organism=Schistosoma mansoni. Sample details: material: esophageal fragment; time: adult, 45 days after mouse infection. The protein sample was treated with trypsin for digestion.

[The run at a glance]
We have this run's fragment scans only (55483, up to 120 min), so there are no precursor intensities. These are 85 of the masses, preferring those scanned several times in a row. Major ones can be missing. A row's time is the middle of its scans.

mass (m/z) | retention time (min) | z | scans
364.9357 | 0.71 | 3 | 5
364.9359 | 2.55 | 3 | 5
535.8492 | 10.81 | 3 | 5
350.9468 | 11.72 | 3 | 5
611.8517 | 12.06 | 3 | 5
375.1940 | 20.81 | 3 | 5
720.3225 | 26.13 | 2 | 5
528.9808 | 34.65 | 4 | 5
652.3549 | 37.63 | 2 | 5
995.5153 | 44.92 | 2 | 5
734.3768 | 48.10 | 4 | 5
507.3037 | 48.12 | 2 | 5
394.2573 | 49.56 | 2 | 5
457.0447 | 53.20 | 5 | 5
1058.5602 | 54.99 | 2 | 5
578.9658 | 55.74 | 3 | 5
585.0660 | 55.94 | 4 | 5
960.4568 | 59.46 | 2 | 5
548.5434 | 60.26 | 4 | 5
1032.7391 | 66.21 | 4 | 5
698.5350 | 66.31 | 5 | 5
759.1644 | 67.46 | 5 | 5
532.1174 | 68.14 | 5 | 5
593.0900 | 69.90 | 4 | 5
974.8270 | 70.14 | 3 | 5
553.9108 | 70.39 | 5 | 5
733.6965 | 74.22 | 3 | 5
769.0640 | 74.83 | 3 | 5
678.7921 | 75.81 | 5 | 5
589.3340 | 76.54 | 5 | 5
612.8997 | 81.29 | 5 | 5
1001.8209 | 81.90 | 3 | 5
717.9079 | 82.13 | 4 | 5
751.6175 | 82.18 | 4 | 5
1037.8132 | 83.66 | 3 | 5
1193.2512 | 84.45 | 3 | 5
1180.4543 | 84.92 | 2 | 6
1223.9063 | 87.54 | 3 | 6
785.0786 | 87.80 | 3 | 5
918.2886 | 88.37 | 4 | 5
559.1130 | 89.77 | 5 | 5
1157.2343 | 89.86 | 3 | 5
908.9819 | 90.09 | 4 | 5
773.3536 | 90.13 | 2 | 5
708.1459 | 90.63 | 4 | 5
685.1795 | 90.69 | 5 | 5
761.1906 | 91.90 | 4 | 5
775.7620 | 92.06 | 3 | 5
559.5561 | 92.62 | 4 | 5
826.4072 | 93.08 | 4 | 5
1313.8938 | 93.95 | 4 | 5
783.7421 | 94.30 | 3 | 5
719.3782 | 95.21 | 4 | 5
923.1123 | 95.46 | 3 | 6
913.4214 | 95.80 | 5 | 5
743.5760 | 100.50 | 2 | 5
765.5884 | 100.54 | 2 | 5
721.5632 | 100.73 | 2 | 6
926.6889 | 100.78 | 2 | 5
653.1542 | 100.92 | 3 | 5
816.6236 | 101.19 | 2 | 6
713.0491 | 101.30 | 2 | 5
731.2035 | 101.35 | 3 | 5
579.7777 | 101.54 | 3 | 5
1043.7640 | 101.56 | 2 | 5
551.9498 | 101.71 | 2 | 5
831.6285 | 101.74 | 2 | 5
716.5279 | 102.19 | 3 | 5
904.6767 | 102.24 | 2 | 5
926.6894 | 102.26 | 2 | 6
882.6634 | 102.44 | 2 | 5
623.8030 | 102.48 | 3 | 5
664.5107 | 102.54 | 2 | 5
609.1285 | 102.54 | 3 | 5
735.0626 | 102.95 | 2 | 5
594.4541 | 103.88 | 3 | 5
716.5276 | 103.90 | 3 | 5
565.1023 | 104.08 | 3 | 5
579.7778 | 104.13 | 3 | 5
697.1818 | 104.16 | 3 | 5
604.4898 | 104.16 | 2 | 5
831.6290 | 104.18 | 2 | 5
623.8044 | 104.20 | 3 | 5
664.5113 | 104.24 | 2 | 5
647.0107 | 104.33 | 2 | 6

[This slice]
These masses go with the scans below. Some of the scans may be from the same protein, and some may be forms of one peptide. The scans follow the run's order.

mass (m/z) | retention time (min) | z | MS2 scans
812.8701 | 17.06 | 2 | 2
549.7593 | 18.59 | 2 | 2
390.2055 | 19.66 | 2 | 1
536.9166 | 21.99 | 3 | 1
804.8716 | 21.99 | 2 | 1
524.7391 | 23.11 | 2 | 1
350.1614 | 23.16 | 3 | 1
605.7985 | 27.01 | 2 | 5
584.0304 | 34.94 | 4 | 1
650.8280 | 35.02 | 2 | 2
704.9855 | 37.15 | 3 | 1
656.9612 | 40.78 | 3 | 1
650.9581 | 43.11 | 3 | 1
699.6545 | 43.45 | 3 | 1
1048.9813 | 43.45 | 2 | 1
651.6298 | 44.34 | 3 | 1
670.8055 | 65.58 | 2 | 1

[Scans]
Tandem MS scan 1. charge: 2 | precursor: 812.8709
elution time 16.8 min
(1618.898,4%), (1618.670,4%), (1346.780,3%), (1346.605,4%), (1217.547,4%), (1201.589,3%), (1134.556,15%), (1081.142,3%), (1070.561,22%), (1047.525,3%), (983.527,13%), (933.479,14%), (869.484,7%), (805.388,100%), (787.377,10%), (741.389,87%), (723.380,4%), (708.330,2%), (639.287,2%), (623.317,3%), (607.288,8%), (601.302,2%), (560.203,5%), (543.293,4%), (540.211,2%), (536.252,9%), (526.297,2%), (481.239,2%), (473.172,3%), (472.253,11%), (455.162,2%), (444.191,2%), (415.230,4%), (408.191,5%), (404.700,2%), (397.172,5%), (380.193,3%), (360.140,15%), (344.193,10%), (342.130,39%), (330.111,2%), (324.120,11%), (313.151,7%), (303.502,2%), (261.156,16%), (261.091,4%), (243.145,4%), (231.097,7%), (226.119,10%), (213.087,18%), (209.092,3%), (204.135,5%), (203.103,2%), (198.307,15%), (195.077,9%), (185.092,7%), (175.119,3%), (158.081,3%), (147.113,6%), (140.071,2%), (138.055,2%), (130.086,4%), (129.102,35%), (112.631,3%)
Candidates:
- ETEMSNKPTAGAM[+15.9949]GGK, 0.99
Interpreted peaks:
  147.113 y1
  204.135 y2
  261.156 y3
  408.191 y4
  536.252 y6
  607.288 y7
  708.330 y8
  805.388 y9
  933.479 y10
  1047.525 y11
  1134.556 y12
  231.097 b2
  360.140 b3
  1217.547 b12
  129.102 y1-H2O
  130.086 y1-NH3
  243.145 y3-H2O
  344.193 y4-CH4SO
  415.230 y5-CH4SO
  472.253 y6-CH4SO
  543.293 y7-CH4SO
  741.389 y9-CH4SO
  787.377 y9-H2O
  869.484 y10-CH4SO
  983.527 y11-CH4SO
  1070.561 y12-CH4SO
  213.087 b2-H2O
  342.130 b3-H2O
  473.172 b4-H2O
  560.203 b5-H2O
  203.103 a2
  261.091 internal EM

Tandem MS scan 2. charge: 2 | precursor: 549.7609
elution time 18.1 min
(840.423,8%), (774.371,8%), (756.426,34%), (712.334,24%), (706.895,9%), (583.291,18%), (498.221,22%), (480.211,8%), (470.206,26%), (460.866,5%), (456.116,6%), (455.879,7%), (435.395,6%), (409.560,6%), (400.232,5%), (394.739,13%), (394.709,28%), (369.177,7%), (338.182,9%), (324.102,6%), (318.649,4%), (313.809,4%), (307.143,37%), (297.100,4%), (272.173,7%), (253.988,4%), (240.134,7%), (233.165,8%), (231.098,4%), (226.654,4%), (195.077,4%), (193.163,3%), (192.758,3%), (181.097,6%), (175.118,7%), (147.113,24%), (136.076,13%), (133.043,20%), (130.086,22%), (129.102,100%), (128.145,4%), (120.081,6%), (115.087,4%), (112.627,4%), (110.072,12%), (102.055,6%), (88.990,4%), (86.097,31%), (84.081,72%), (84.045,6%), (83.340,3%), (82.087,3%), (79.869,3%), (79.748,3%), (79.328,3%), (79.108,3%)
Candidates:
- EEKEIYC[+57.0215]K, 0.99
Interpreted peaks:
  147.113 y1
  307.143 y2
  470.206 y3
  583.291 y4
  712.334 y5
  840.423 y6
  129.102 y1-H2O
  130.086 y1-NH3
  369.177 b3-H2O
  498.221 b4-H2O
  774.371 b6-H2O
  102.055 a1
  231.098 a2
  84.045 immonium E-H2O
  84.081 immonium K-NH3
  86.097 immonium L/I
  133.043 immonium C(cam)
  136.076 immonium Y

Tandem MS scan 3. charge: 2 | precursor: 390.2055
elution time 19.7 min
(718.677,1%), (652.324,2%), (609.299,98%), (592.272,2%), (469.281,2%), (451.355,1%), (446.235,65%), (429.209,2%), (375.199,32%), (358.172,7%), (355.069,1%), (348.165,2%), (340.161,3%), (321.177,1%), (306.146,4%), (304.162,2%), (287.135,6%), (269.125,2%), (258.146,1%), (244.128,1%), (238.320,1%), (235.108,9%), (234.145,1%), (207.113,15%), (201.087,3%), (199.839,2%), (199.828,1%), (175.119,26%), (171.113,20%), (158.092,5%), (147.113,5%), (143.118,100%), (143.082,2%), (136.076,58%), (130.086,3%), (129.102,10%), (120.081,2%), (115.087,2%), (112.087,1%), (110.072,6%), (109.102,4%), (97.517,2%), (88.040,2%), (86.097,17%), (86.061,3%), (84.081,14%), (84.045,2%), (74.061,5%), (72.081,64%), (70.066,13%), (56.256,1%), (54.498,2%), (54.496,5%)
Candidates:
- AVYAAER, 0.99
Interpreted peaks:
  175.119 y1
  304.162 y2
  375.199 y3
  446.235 y4
  609.299 y5
  171.113 b2
  158.092 y1-NH3
  287.135 y2-NH3
  358.172 y3-NH3
  429.209 y4-NH3
  592.272 y5-NH3
  143.118 a2
  115.087 internal AA-CO
  143.082 internal AA
  201.087 internal AE
  207.113 internal YA-CO
  235.108 internal YA
  306.146 internal YAA
  72.081 immonium V
  84.045 immonium E-H2O
  112.087 immonium R-NH3
  136.076 immonium Y

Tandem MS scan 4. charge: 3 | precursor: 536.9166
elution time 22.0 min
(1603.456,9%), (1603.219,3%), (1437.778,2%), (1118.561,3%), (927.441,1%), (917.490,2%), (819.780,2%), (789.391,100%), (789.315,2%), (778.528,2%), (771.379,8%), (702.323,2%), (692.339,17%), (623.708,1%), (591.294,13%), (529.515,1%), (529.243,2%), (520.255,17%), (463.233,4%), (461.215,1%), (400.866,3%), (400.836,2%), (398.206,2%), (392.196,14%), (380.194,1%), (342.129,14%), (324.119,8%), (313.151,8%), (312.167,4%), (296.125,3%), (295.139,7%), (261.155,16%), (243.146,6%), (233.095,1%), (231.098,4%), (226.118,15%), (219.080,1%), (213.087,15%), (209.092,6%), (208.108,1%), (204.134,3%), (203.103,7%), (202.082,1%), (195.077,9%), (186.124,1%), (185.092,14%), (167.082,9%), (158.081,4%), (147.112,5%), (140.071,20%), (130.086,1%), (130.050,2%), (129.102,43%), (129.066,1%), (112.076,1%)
Relative to scan 1, this peptide measures about 16.00 Da lighter. The peaks in common include scan 1's b2, y1, y2 and y3. Moved by the same mass: scan 1's y4 to 392.196, y6 to 520.255, y7 to 591.294, y8 to 692.339, y9 to 789.391.
Candidates:
- ETEMSNKPTAGAMGGK, 0.99
Interpreted peaks:
  147.112 y1
  204.134 y2
  261.155 y3
  392.196 y4
  463.233 y5
  520.255 y6
  591.294 y7
  692.339 y8
  789.391 y9
  917.490 y10
  1118.561 y12
  231.098 b2
  129.102 y1-H2O
  130.086 y1-NH3
  186.124 y2-H2O
  243.146 y3-H2O
  771.379 y9-H2O
  213.087 b2-H2O
  342.129 b3-H2O
  203.103 a2
  129.066 internal AG
  202.082 internal SN
  219.080 internal MS
  398.206 internal PTAGA
  461.215 internal MSNK
  529.243 internal PTAGAM

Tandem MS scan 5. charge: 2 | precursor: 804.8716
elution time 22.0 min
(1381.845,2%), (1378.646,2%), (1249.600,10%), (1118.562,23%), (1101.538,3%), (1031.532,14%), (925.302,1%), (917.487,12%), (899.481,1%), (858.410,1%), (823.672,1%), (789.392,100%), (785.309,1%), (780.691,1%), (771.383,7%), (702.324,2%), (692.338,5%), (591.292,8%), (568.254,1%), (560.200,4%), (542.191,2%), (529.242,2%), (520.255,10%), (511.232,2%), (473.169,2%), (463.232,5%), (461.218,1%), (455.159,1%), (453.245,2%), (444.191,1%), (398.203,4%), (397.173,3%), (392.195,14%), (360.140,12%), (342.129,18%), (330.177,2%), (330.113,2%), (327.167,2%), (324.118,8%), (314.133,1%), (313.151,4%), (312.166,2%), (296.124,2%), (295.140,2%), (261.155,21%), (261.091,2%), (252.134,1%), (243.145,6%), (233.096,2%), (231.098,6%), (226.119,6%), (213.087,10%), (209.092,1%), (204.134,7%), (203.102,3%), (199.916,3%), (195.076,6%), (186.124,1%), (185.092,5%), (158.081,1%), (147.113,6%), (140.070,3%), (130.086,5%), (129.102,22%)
Same neutral mass as scan 4, in a different charge state and at about the same time. Recurring here: that scan's y4, y5, y6, y7, y8, y9, y10 and y12.
Candidates:
- ETEMSNKPTAGAMGGK, 0.99
Interpreted peaks:
  147.113 y1
  204.134 y2
  261.155 y3
  392.195 y4
  463.232 y5
  520.255 y6
  591.292 y7
  692.338 y8
  789.392 y9
  917.487 y10
  1031.532 y11
  1118.562 y12
  1249.600 y13
  1378.646 y14
  231.098 b2
  360.140 b3
  129.102 y1-H2O
  130.086 y1-NH3
  186.124 y2-H2O
  243.145 y3-H2O
  771.383 y9-H2O
  899.481 y10-H2O
  1101.538 y12-NH3
  213.087 b2-H2O
  342.129 b3-H2O
  473.169 b4-H2O
  560.200 b5-H2O
  203.102 a2
  233.096 internal EM-CO
  261.091 internal EM
  312.166 internal SNK-H2O
  327.167 internal PTAG
  330.177 internal SNK
  398.203 internal PTAGA
  461.218 internal MSNK
  529.242 internal PTAGAM

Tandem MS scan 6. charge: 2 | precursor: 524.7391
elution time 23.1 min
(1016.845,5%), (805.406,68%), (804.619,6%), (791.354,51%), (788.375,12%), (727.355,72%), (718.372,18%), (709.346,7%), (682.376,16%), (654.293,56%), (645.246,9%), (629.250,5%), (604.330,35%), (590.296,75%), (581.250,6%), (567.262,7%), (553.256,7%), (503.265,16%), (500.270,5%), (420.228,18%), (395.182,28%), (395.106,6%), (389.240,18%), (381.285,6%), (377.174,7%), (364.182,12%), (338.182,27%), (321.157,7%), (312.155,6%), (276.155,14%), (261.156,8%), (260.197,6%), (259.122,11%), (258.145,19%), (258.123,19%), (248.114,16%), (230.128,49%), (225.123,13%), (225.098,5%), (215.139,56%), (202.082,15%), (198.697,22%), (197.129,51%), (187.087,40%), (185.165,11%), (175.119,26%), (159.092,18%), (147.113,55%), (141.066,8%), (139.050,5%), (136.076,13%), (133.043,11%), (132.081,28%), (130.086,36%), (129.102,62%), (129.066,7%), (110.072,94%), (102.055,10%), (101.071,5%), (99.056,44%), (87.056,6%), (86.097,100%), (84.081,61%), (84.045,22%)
Candidates:
- AWHSM[+15.9949]C[+57.0215]LK, 0.99
Interpreted peaks:
  147.113 y1
  260.197 y2
  420.228 y3
  567.262 y4
  654.293 y5
  791.354 y6
  258.123 b2
  395.182 b3
  629.250 b5
  129.102 y1-H2O
  130.086 y1-NH3
  503.265 y4-CH4SO
  590.296 y5-CH4SO
  727.355 y6-CH4SO
  377.174 b3-H2O
  230.128 a2
  395.106 internal SM[+15.9949]C[+57.0215]
  84.081 immonium K-NH3
  86.097 immonium L/I
  110.072 immonium H
  133.043 immonium C(cam)
  159.092 immonium W

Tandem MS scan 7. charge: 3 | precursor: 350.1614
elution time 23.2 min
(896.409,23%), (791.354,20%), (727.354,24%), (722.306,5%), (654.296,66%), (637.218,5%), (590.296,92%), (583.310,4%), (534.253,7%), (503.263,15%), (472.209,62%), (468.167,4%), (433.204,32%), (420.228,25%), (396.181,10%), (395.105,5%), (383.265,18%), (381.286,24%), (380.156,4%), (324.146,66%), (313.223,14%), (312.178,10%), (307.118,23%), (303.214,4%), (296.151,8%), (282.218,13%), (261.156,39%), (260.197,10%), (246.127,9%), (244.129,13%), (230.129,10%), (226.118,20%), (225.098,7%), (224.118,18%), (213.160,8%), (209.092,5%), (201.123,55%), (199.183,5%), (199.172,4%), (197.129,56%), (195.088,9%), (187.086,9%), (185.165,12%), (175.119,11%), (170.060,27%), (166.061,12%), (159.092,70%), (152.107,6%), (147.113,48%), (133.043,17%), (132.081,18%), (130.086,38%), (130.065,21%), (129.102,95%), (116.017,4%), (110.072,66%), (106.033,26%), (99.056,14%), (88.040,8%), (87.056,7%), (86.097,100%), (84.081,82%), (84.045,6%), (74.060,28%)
The same neutral mass as scan 6, in a different charge state and at about the same time. Shared peaks include that scan's y1, y2, y3, y5 and y6.
Candidates:
- AWHSM[+15.9949]C[+57.0215]LK, 0.99
Interpreted peaks:
  147.113 y1
  74.060 y1^2
  260.197 y2
  420.228 y3
  654.296 y5
  791.354 y6
  396.181 y6^2
  129.102 y1-H2O
  130.086 y1-NH3
  503.263 y4-CH4SO
  590.296 y5-CH4SO
  727.354 y6-CH4SO
  230.129 a2
  395.105 internal SM[+15.9949]C[+57.0215]
  84.081 immonium K-NH3
  86.097 immonium L/I
  110.072 immonium H
  133.043 immonium C(cam)
  159.092 immonium W

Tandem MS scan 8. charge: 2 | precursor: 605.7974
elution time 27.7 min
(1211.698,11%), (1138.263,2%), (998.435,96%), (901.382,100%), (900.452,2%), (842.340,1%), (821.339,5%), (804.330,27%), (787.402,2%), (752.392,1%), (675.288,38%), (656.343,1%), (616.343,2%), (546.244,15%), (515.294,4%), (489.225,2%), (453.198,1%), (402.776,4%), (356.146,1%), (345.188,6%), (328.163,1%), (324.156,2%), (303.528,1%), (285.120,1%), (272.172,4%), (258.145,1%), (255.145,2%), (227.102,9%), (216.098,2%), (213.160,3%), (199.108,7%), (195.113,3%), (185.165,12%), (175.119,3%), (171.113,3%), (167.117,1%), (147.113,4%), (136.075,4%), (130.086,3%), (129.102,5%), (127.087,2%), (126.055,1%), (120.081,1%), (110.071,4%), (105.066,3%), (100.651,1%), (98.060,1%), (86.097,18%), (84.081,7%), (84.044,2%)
Candidates:
- VIPPEEGGC[+57.0215]PR, 0.99
Interpreted peaks:
  175.119 y1
  272.172 y2
  489.225 y4
  546.244 y5
  675.288 y6
  804.330 y7
  901.382 y8
  998.435 y9
  213.160 b2
  255.145 y2-NH3
  185.165 a2
  167.117 internal PP-CO
  195.113 internal PP
  199.108 internal PE-CO
  227.102 internal PE
  324.156 internal PPE
  356.146 internal PEE
  453.198 internal PPEE
  84.044 immonium E-H2O
  86.097 immonium L/I

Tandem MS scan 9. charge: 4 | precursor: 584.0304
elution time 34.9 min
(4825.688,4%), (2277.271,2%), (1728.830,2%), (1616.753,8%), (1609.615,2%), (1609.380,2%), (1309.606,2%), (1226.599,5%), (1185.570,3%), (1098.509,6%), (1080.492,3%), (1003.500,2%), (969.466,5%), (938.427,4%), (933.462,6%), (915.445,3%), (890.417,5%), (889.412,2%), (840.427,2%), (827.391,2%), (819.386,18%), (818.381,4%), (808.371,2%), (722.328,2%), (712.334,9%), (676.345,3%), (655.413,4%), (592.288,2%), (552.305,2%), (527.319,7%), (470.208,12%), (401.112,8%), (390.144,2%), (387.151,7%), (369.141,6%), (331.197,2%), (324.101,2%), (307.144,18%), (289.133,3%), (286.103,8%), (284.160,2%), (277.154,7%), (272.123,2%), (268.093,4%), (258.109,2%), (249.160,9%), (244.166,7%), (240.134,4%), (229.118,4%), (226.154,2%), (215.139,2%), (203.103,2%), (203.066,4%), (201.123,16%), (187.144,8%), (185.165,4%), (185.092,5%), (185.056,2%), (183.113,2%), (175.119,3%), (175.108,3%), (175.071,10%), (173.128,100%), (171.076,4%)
Compared with scan 2, the neutral mass is about 1234.59 Da heavier. Recurring here: scan 2's y2, y3, y5 and y6.
Candidates:
- SLDSTTLC[+57.0215]TQKEEKEIYC[+57.0215]K, 0.99
Interpreted peaks:
  307.144 y2
  470.208 y3
  712.334 y5
  840.427 y6
  969.466 y7
  1098.509 y8
  1226.599 y9
  808.371 y12^2
  1728.830 y13
  915.445 y14^2
  201.123 b2
  289.133 y2-H2O
  1080.492 y8-H2O
  183.113 b2-H2O
  173.128 a2
  175.071 internal DS-CO
  175.108 internal TT-CO
  185.056 internal DS-H2O
  185.092 internal TT-H2O
  187.144 internal TL-CO
  203.066 internal DS
  203.103 internal TT
  215.139 internal TL
  229.118 internal LD
  249.160 internal IY-CO
  277.154 internal IY
  324.101 internal YC[+57.0215]
  390.144 internal C[+57.0215]TQ

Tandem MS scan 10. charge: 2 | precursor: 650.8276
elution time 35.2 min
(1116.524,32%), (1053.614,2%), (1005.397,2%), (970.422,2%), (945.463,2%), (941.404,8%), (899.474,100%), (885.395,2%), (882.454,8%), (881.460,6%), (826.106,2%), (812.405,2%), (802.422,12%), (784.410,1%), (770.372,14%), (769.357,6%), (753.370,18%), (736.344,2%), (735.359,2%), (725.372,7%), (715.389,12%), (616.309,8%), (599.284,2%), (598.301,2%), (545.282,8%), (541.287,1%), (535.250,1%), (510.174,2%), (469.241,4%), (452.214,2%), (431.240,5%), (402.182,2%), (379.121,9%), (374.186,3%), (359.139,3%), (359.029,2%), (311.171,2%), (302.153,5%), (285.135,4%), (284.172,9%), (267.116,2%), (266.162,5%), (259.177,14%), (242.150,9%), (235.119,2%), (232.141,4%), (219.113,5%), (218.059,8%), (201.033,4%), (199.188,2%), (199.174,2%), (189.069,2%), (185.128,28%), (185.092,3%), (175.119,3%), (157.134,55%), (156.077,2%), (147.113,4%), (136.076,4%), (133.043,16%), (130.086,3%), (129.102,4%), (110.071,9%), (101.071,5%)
Candidates:
- AIGC[+57.0215]PSGLNFHK, 0.99
Interpreted peaks:
  147.113 y1
  284.172 y2
  431.240 y3
  545.282 y4
  715.389 y6
  802.422 y7
  899.474 y8
  1116.524 y10
  185.128 b2
  242.150 b3
  402.182 b4
  129.102 y1-H2O
  130.086 y1-NH3
  266.162 y2-H2O
  784.410 y7-H2O
  881.460 y8-H2O
  882.454 y8-NH3
  157.134 a2
  374.186 a4
  185.092 internal PS
  218.059 internal GC[+57.0215]
  285.135 internal FH
  469.241 internal PSGLN
  616.309 internal PSGLNF
  110.071 immonium H
  133.043 immonium C(cam)

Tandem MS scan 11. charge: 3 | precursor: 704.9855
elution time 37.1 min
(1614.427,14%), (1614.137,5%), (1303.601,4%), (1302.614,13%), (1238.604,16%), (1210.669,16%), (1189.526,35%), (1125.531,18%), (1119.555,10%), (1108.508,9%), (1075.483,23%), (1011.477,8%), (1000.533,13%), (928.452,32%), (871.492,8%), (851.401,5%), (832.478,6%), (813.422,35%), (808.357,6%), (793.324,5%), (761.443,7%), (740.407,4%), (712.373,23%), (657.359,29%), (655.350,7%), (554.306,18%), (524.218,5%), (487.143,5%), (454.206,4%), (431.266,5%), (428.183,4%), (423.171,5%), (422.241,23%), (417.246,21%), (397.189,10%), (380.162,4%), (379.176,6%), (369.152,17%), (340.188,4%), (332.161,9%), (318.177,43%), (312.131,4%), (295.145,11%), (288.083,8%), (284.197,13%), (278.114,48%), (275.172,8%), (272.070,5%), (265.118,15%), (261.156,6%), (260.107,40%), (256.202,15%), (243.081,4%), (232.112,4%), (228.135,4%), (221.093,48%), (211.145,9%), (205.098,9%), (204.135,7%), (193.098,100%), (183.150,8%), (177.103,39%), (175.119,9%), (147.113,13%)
Candidates:
- GYGFGGGSGALNM[+15.9949]DTGTHVGNK, 0.99
Interpreted peaks:
  147.113 y1
  261.156 y2
  318.177 y3
  417.246 y4
  554.306 y5
  655.350 y6
  712.373 y7
  813.422 y8
  928.452 y9
  1075.483 y10
  1189.526 y11
  1302.614 y12
  221.093 b2
  278.114 b3
  1125.531 y11-CH4SO
  260.107 b3-H2O
  793.324 b10-H2O
  193.098 a2
  177.103 internal GF-CO
  205.098 internal GF
  228.135 internal LN
Probable co-eluting peptide: AKPLETLPIDQGK [z=2] - y2 204.135, y6 657.359, y8 871.492, y9 1000.533, y11 1210.669

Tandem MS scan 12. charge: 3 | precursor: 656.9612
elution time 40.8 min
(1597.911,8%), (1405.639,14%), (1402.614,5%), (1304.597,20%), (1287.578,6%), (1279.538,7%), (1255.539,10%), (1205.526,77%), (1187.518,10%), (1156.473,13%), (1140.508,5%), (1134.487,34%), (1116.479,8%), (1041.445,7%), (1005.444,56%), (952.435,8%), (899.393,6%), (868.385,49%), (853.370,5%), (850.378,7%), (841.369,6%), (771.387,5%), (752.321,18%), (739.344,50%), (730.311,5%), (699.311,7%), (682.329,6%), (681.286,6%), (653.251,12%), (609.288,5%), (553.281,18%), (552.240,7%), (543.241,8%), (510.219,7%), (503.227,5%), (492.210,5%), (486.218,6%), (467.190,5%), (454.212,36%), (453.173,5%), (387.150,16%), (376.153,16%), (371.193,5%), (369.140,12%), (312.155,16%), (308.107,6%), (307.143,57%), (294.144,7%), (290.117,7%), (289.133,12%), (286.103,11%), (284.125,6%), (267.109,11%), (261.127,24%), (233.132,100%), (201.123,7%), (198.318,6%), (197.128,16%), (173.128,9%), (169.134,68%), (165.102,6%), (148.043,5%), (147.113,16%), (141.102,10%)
Candidates:
- M[+15.9949]LDSTTVAEHEGEVFC[+57.0215]K, 0.99
Interpreted peaks:
  147.113 y1
  307.143 y2
  454.212 y3
  553.281 y4
  682.329 y5
  739.344 y6
  868.385 y7
  1005.444 y8
  503.227 y8^2
  1134.487 y9
  1205.526 y10
  1304.597 y11
  1405.639 y12
  261.127 b2
  376.153 b3
  289.133 y2-H2O
  290.117 y2-NH3
  850.378 y7-H2O
  1116.479 y9-H2O
  1187.518 y10-H2O
  1287.578 y11-NH3
  197.128 b2-CH4SO
  312.155 b3-CH4SO
  771.387 b8-CH4SO
  233.132 a2
  173.128 internal TV-CO
  201.123 internal TV
  267.109 internal EH
  308.107 internal FC[+57.0215]
  453.173 internal EHEG
  467.190 internal AEHE

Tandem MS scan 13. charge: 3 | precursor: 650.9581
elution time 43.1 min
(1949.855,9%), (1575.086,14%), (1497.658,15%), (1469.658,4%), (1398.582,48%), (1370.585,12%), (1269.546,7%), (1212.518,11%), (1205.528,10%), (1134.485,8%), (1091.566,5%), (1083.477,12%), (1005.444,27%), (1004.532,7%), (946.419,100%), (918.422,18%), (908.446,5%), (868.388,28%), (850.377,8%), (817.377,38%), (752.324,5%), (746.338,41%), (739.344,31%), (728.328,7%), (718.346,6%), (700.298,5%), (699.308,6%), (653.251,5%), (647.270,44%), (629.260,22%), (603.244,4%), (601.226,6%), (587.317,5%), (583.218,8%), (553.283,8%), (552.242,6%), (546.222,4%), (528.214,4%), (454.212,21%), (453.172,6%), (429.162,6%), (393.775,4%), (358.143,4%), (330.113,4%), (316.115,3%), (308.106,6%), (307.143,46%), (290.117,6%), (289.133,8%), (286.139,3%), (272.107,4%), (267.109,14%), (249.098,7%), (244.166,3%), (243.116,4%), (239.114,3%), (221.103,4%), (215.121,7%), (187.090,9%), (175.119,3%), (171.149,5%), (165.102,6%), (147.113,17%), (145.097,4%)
Candidates:
- M[+15.9949]LD[-18.0106]STTVAEHEGEVFC[+57.0215]K, 0.40
- M[+15.9949]LDS[-18.0106]TTVAEHEGEVFC[+57.0215]K, 0.20
- M[+15.9949]LDST[-18.0106]TVAEHEGEVFC[+57.0215]K, 0.20
Same sequence; the site is what is uncertain.
Interpreted peaks for the first candidate:
  147.113 y1
  307.143 y2
  454.212 y3
  553.283 y4
  739.344 y6
  868.388 y7
  1005.444 y8
  1134.485 y9
  1205.528 y10
  358.143 b3
  546.222 b5
  647.270 b6
  746.338 b7
  817.377 b8
  946.419 b9
  1083.477 b10
  1212.518 b11
  1269.546 b12
  1398.582 b13
  1497.658 b14
  289.133 y2-H2O
  290.117 y2-NH3
  850.377 y7-H2O
  243.116 b2-H2O
  528.214 b5-H2O
  629.260 b6-H2O
  728.328 b7-H2O
  718.346 a7
  918.422 a9
  1370.585 a13
  1469.658 a14
  239.114 internal EH-CO
  249.098 internal EH-H2O
  267.109 internal EH
  286.139 internal GEV
  308.106 internal FC[+57.0215]
  316.115 internal EGE
  453.172 internal EHEG

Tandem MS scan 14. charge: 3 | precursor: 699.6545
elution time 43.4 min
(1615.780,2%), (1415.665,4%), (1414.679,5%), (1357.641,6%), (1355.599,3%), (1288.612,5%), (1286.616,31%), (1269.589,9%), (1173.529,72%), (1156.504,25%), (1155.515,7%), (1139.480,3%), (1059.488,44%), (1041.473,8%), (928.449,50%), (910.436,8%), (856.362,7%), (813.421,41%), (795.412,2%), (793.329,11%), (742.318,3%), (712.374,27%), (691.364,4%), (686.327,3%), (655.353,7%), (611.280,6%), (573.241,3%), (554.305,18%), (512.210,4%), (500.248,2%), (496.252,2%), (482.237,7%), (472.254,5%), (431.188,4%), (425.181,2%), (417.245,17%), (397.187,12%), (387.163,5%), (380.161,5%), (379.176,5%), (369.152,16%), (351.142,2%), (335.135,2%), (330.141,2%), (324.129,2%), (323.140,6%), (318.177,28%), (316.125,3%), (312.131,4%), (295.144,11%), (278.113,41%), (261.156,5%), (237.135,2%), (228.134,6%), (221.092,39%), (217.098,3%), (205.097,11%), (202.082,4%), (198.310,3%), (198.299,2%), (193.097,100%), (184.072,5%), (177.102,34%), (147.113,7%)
Compared with scan 11, the neutral mass is about 15.99 Da lighter. The peaks in common include scan 11's y2, y3, y4, y5, y6, y7, y8 and y9. Shifted by that mass: that scan's y10 to 1059.488, y11 to 1173.529, y12 to 1286.616.
Candidates:
- GYGFGGGSGALNMDTGTHVGNK, 0.99
Interpreted peaks:
  147.113 y1
  261.156 y2
  318.177 y3
  417.245 y4
  554.305 y5
  655.353 y6
  712.374 y7
  813.421 y8
  928.449 y9
  1059.488 y10
  1173.529 y11
  1286.616 y12
  1357.641 y13
  1414.679 y14
  221.092 b2
  278.113 b3
  425.181 b4
  795.412 y8-H2O
  1041.473 y10-H2O
  1155.515 y11-H2O
  1156.504 y11-NH3
  1269.589 y12-NH3
  793.329 b10-H2O
  193.097 a2
  397.187 a4
  177.102 internal GF-CO
  184.072 internal GGS-H2O
  202.082 internal GGS
  205.097 internal GF
  228.134 internal LN
  237.135 internal HV

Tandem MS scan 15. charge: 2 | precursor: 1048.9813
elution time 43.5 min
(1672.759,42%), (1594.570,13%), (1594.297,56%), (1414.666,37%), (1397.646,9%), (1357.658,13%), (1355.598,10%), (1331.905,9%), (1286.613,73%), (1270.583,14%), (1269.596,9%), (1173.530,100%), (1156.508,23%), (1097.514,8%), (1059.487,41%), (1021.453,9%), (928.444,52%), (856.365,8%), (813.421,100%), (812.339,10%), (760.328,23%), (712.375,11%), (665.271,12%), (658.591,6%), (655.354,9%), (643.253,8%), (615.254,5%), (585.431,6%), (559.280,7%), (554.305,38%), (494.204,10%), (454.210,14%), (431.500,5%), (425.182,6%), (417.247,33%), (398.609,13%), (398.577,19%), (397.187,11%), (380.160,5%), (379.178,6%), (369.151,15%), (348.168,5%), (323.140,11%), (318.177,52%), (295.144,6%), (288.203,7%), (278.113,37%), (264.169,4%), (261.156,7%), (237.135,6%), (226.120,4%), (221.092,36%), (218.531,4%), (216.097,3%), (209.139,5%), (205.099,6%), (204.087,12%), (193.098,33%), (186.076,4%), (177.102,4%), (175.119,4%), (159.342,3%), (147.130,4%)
Same neutral mass as scan 14, in a different charge state and at about the same time. Recurring here: scan 14's y7, y8, y9, y10, y11, y12, y13 and y14.
Candidates:
- GYGFGGGSGALNMDTGTHVGNK, 0.99
Interpreted peaks:
  261.156 y2
  318.177 y3
  417.247 y4
  554.305 y5
  655.354 y6
  712.375 y7
  813.421 y8
  928.444 y9
  1059.487 y10
  1173.530 y11
  1286.613 y12
  1357.658 y13
  1414.666 y14
  1672.759 y18
  221.092 b2
  278.113 b3
  425.182 b4
  1156.508 y11-NH3
  1269.596 y12-NH3
  1397.646 y14-NH3
  665.271 b8-H2O
  193.098 a2
  397.187 a4
  209.139 internal HV-CO
  216.097 internal SGA
  237.135 internal HV

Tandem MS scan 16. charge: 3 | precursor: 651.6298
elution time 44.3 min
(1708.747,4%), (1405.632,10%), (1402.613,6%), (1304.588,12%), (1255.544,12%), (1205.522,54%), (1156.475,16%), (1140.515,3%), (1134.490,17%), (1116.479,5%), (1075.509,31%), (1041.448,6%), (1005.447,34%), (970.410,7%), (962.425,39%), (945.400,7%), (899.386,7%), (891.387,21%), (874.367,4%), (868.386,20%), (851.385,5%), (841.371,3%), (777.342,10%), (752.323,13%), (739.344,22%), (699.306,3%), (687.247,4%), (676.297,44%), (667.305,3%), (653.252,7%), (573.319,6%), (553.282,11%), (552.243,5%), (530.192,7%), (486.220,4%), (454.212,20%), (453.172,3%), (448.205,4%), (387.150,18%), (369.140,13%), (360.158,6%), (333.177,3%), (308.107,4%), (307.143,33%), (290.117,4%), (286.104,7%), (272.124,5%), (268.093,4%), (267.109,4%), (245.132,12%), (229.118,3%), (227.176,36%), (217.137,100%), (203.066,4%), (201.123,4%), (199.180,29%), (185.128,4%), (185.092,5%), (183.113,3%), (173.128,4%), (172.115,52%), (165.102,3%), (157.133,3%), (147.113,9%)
Relative to scan 12, this peptide measures about 15.99 Da lighter. Recurring here: that scan's y4, y6, y7, y8, y9, y10, y11 and y12. Shifted by that mass: scan 12's b2 to 245.132, b3 to 360.158.
Candidates:
- MLDSTTVAEHEGEVFC[+57.0215]K, 0.99
Interpreted peaks:
  147.113 y1
  307.143 y2
  454.212 y3
  553.282 y4
  739.344 y6
  868.386 y7
  1005.447 y8
  1134.490 y9
  1205.522 y10
  1304.588 y11
  1405.632 y12
  1708.747 y15
  245.132 b2
  360.158 b3
  290.117 y2-NH3
  1116.479 y9-H2O
  217.137 a2
  173.128 internal TV-CO
  183.113 internal TV-H2O
  201.123 internal TV
  203.066 internal DS
  229.118 internal LD
  267.109 internal EH
  308.107 internal FC[+57.0215]
  453.172 internal EHEG

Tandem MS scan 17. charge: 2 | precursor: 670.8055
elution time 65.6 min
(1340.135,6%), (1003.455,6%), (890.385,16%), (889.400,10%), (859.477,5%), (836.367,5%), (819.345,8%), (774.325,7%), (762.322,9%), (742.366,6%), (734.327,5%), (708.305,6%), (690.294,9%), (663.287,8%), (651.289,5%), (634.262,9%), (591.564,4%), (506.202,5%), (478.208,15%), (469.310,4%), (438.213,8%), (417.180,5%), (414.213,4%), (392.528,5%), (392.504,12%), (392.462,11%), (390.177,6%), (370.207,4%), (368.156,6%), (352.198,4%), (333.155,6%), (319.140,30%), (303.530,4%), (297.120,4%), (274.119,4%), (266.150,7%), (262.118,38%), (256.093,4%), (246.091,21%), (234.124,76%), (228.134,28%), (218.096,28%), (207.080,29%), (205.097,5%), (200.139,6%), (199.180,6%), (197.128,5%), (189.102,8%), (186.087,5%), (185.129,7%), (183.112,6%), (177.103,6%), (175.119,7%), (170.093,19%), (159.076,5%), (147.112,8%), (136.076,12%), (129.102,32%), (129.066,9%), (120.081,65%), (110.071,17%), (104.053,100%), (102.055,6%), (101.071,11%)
Candidates:
- [+57.0215]-GFGFGQGAGALNMG, 0.30
Interpreted peaks:
  207.080 y2
  262.118 b2
  319.140 b3
  651.289 b6
  708.305 b7
  836.367 b9
  417.180 y4-NH3
  634.262 b6-NH3
  690.294 b7-H2O
  762.322 b8-NH3
  819.345 b9-NH3
  889.400 b10-H2O
  890.385 b10-NH3
  1003.455 b11-NH3
  234.124 a2
  129.066 internal GA
  177.103 internal FG-CO
  185.129 internal AL
  186.087 internal GQ
  200.139 internal LN-CO
  205.097 internal FG
  218.096 internal NM-CO
  228.134 internal LN
  246.091 internal NM
  333.155 internal FGQ
  390.177 internal GFGQ
  101.071 immonium Q
  104.053 immonium M
  120.081 immonium F

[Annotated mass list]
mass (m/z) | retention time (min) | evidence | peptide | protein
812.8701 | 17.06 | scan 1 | ETEMSNKPTAGAM[+15.9949]GGK | Putative crp1/csrp1/crip1 (G4VJG3)
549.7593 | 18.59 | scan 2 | EEKEIYC[+57.0215]K | Putative crp1/csrp1/crip1 (G4VJG3)
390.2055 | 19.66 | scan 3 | AVYAAER | Putative crp1/csrp1/crip1 (G4VJG3)
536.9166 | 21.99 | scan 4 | ETEMSNKPTAGAMGGK | Putative crp1/csrp1/crip1 (G4VJG3)
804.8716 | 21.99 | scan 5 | ETEMSNKPTAGAMGGK | Putative crp1/csrp1/crip1 (G4VJG3)
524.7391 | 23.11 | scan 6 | AWHSM[+15.9949]C[+57.0215]LK | Putative crp1/csrp1/crip1 (G4VJG3)
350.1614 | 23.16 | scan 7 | AWHSM[+15.9949]C[+57.0215]LK | Putative crp1/csrp1/crip1 (G4VJG3)
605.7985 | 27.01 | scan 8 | VIPPEEGGC[+57.0215]PR | Putative crp1/csrp1/crip1 (G4VJG3)
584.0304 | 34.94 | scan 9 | SLDSTTLC[+57.0215]TQKEEKEIYC[+57.0215]K | Putative crp1/csrp1/crip1 (G4VJG3)
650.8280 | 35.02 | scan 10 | AIGC[+57.0215]PSGLNFHK | Putative crp1/csrp1/crip1 (G4VJG3)
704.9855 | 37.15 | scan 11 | GYGFGGGSGALNM[+15.9949]DTGTHVGNK | Putative crp1/csrp1/crip1 (G4VJG3)
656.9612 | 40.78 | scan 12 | M[+15.9949]LDSTTVAEHEGEVFC[+57.0215]K | Putative crp1/csrp1/crip1 (G4VJG3)
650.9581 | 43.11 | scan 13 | M[+15.9949]LD[-18.0106]STTVAEHEGEVFC[+57.0215]K (only a guess) | Putative crp1/csrp1/crip1 (G4VJG3), if the peptide is right
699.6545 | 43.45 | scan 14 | GYGFGGGSGALNMDTGTHVGNK | Putative crp1/csrp1/crip1 (G4VJG3)
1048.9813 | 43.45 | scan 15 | GYGFGGGSGALNMDTGTHVGNK | Putative crp1/csrp1/crip1 (G4VJG3)
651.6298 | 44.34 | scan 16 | MLDSTTVAEHEGEVFC[+57.0215]K | Putative crp1/csrp1/crip1 (G4VJG3)
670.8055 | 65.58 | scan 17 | [+57.0215]-GFGFGQGAGALNMG (only a guess) | Putative crp1/csrp1/crip1 (G4VJG3), if the peptide is right

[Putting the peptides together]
- Scans 1, 2, 3, 4, 5, 6, 7, 8, 9, 10, 11, 12, 14, 15 and 16: 9 peptides of Putative crp1/csrp1/crip1 (G4VJG3). These scans cover residues 12-18, 25-32, 39-55, 66-114, 125-136 and 147-165 of its 189 residues. Scans 13 and 17 may belong here too.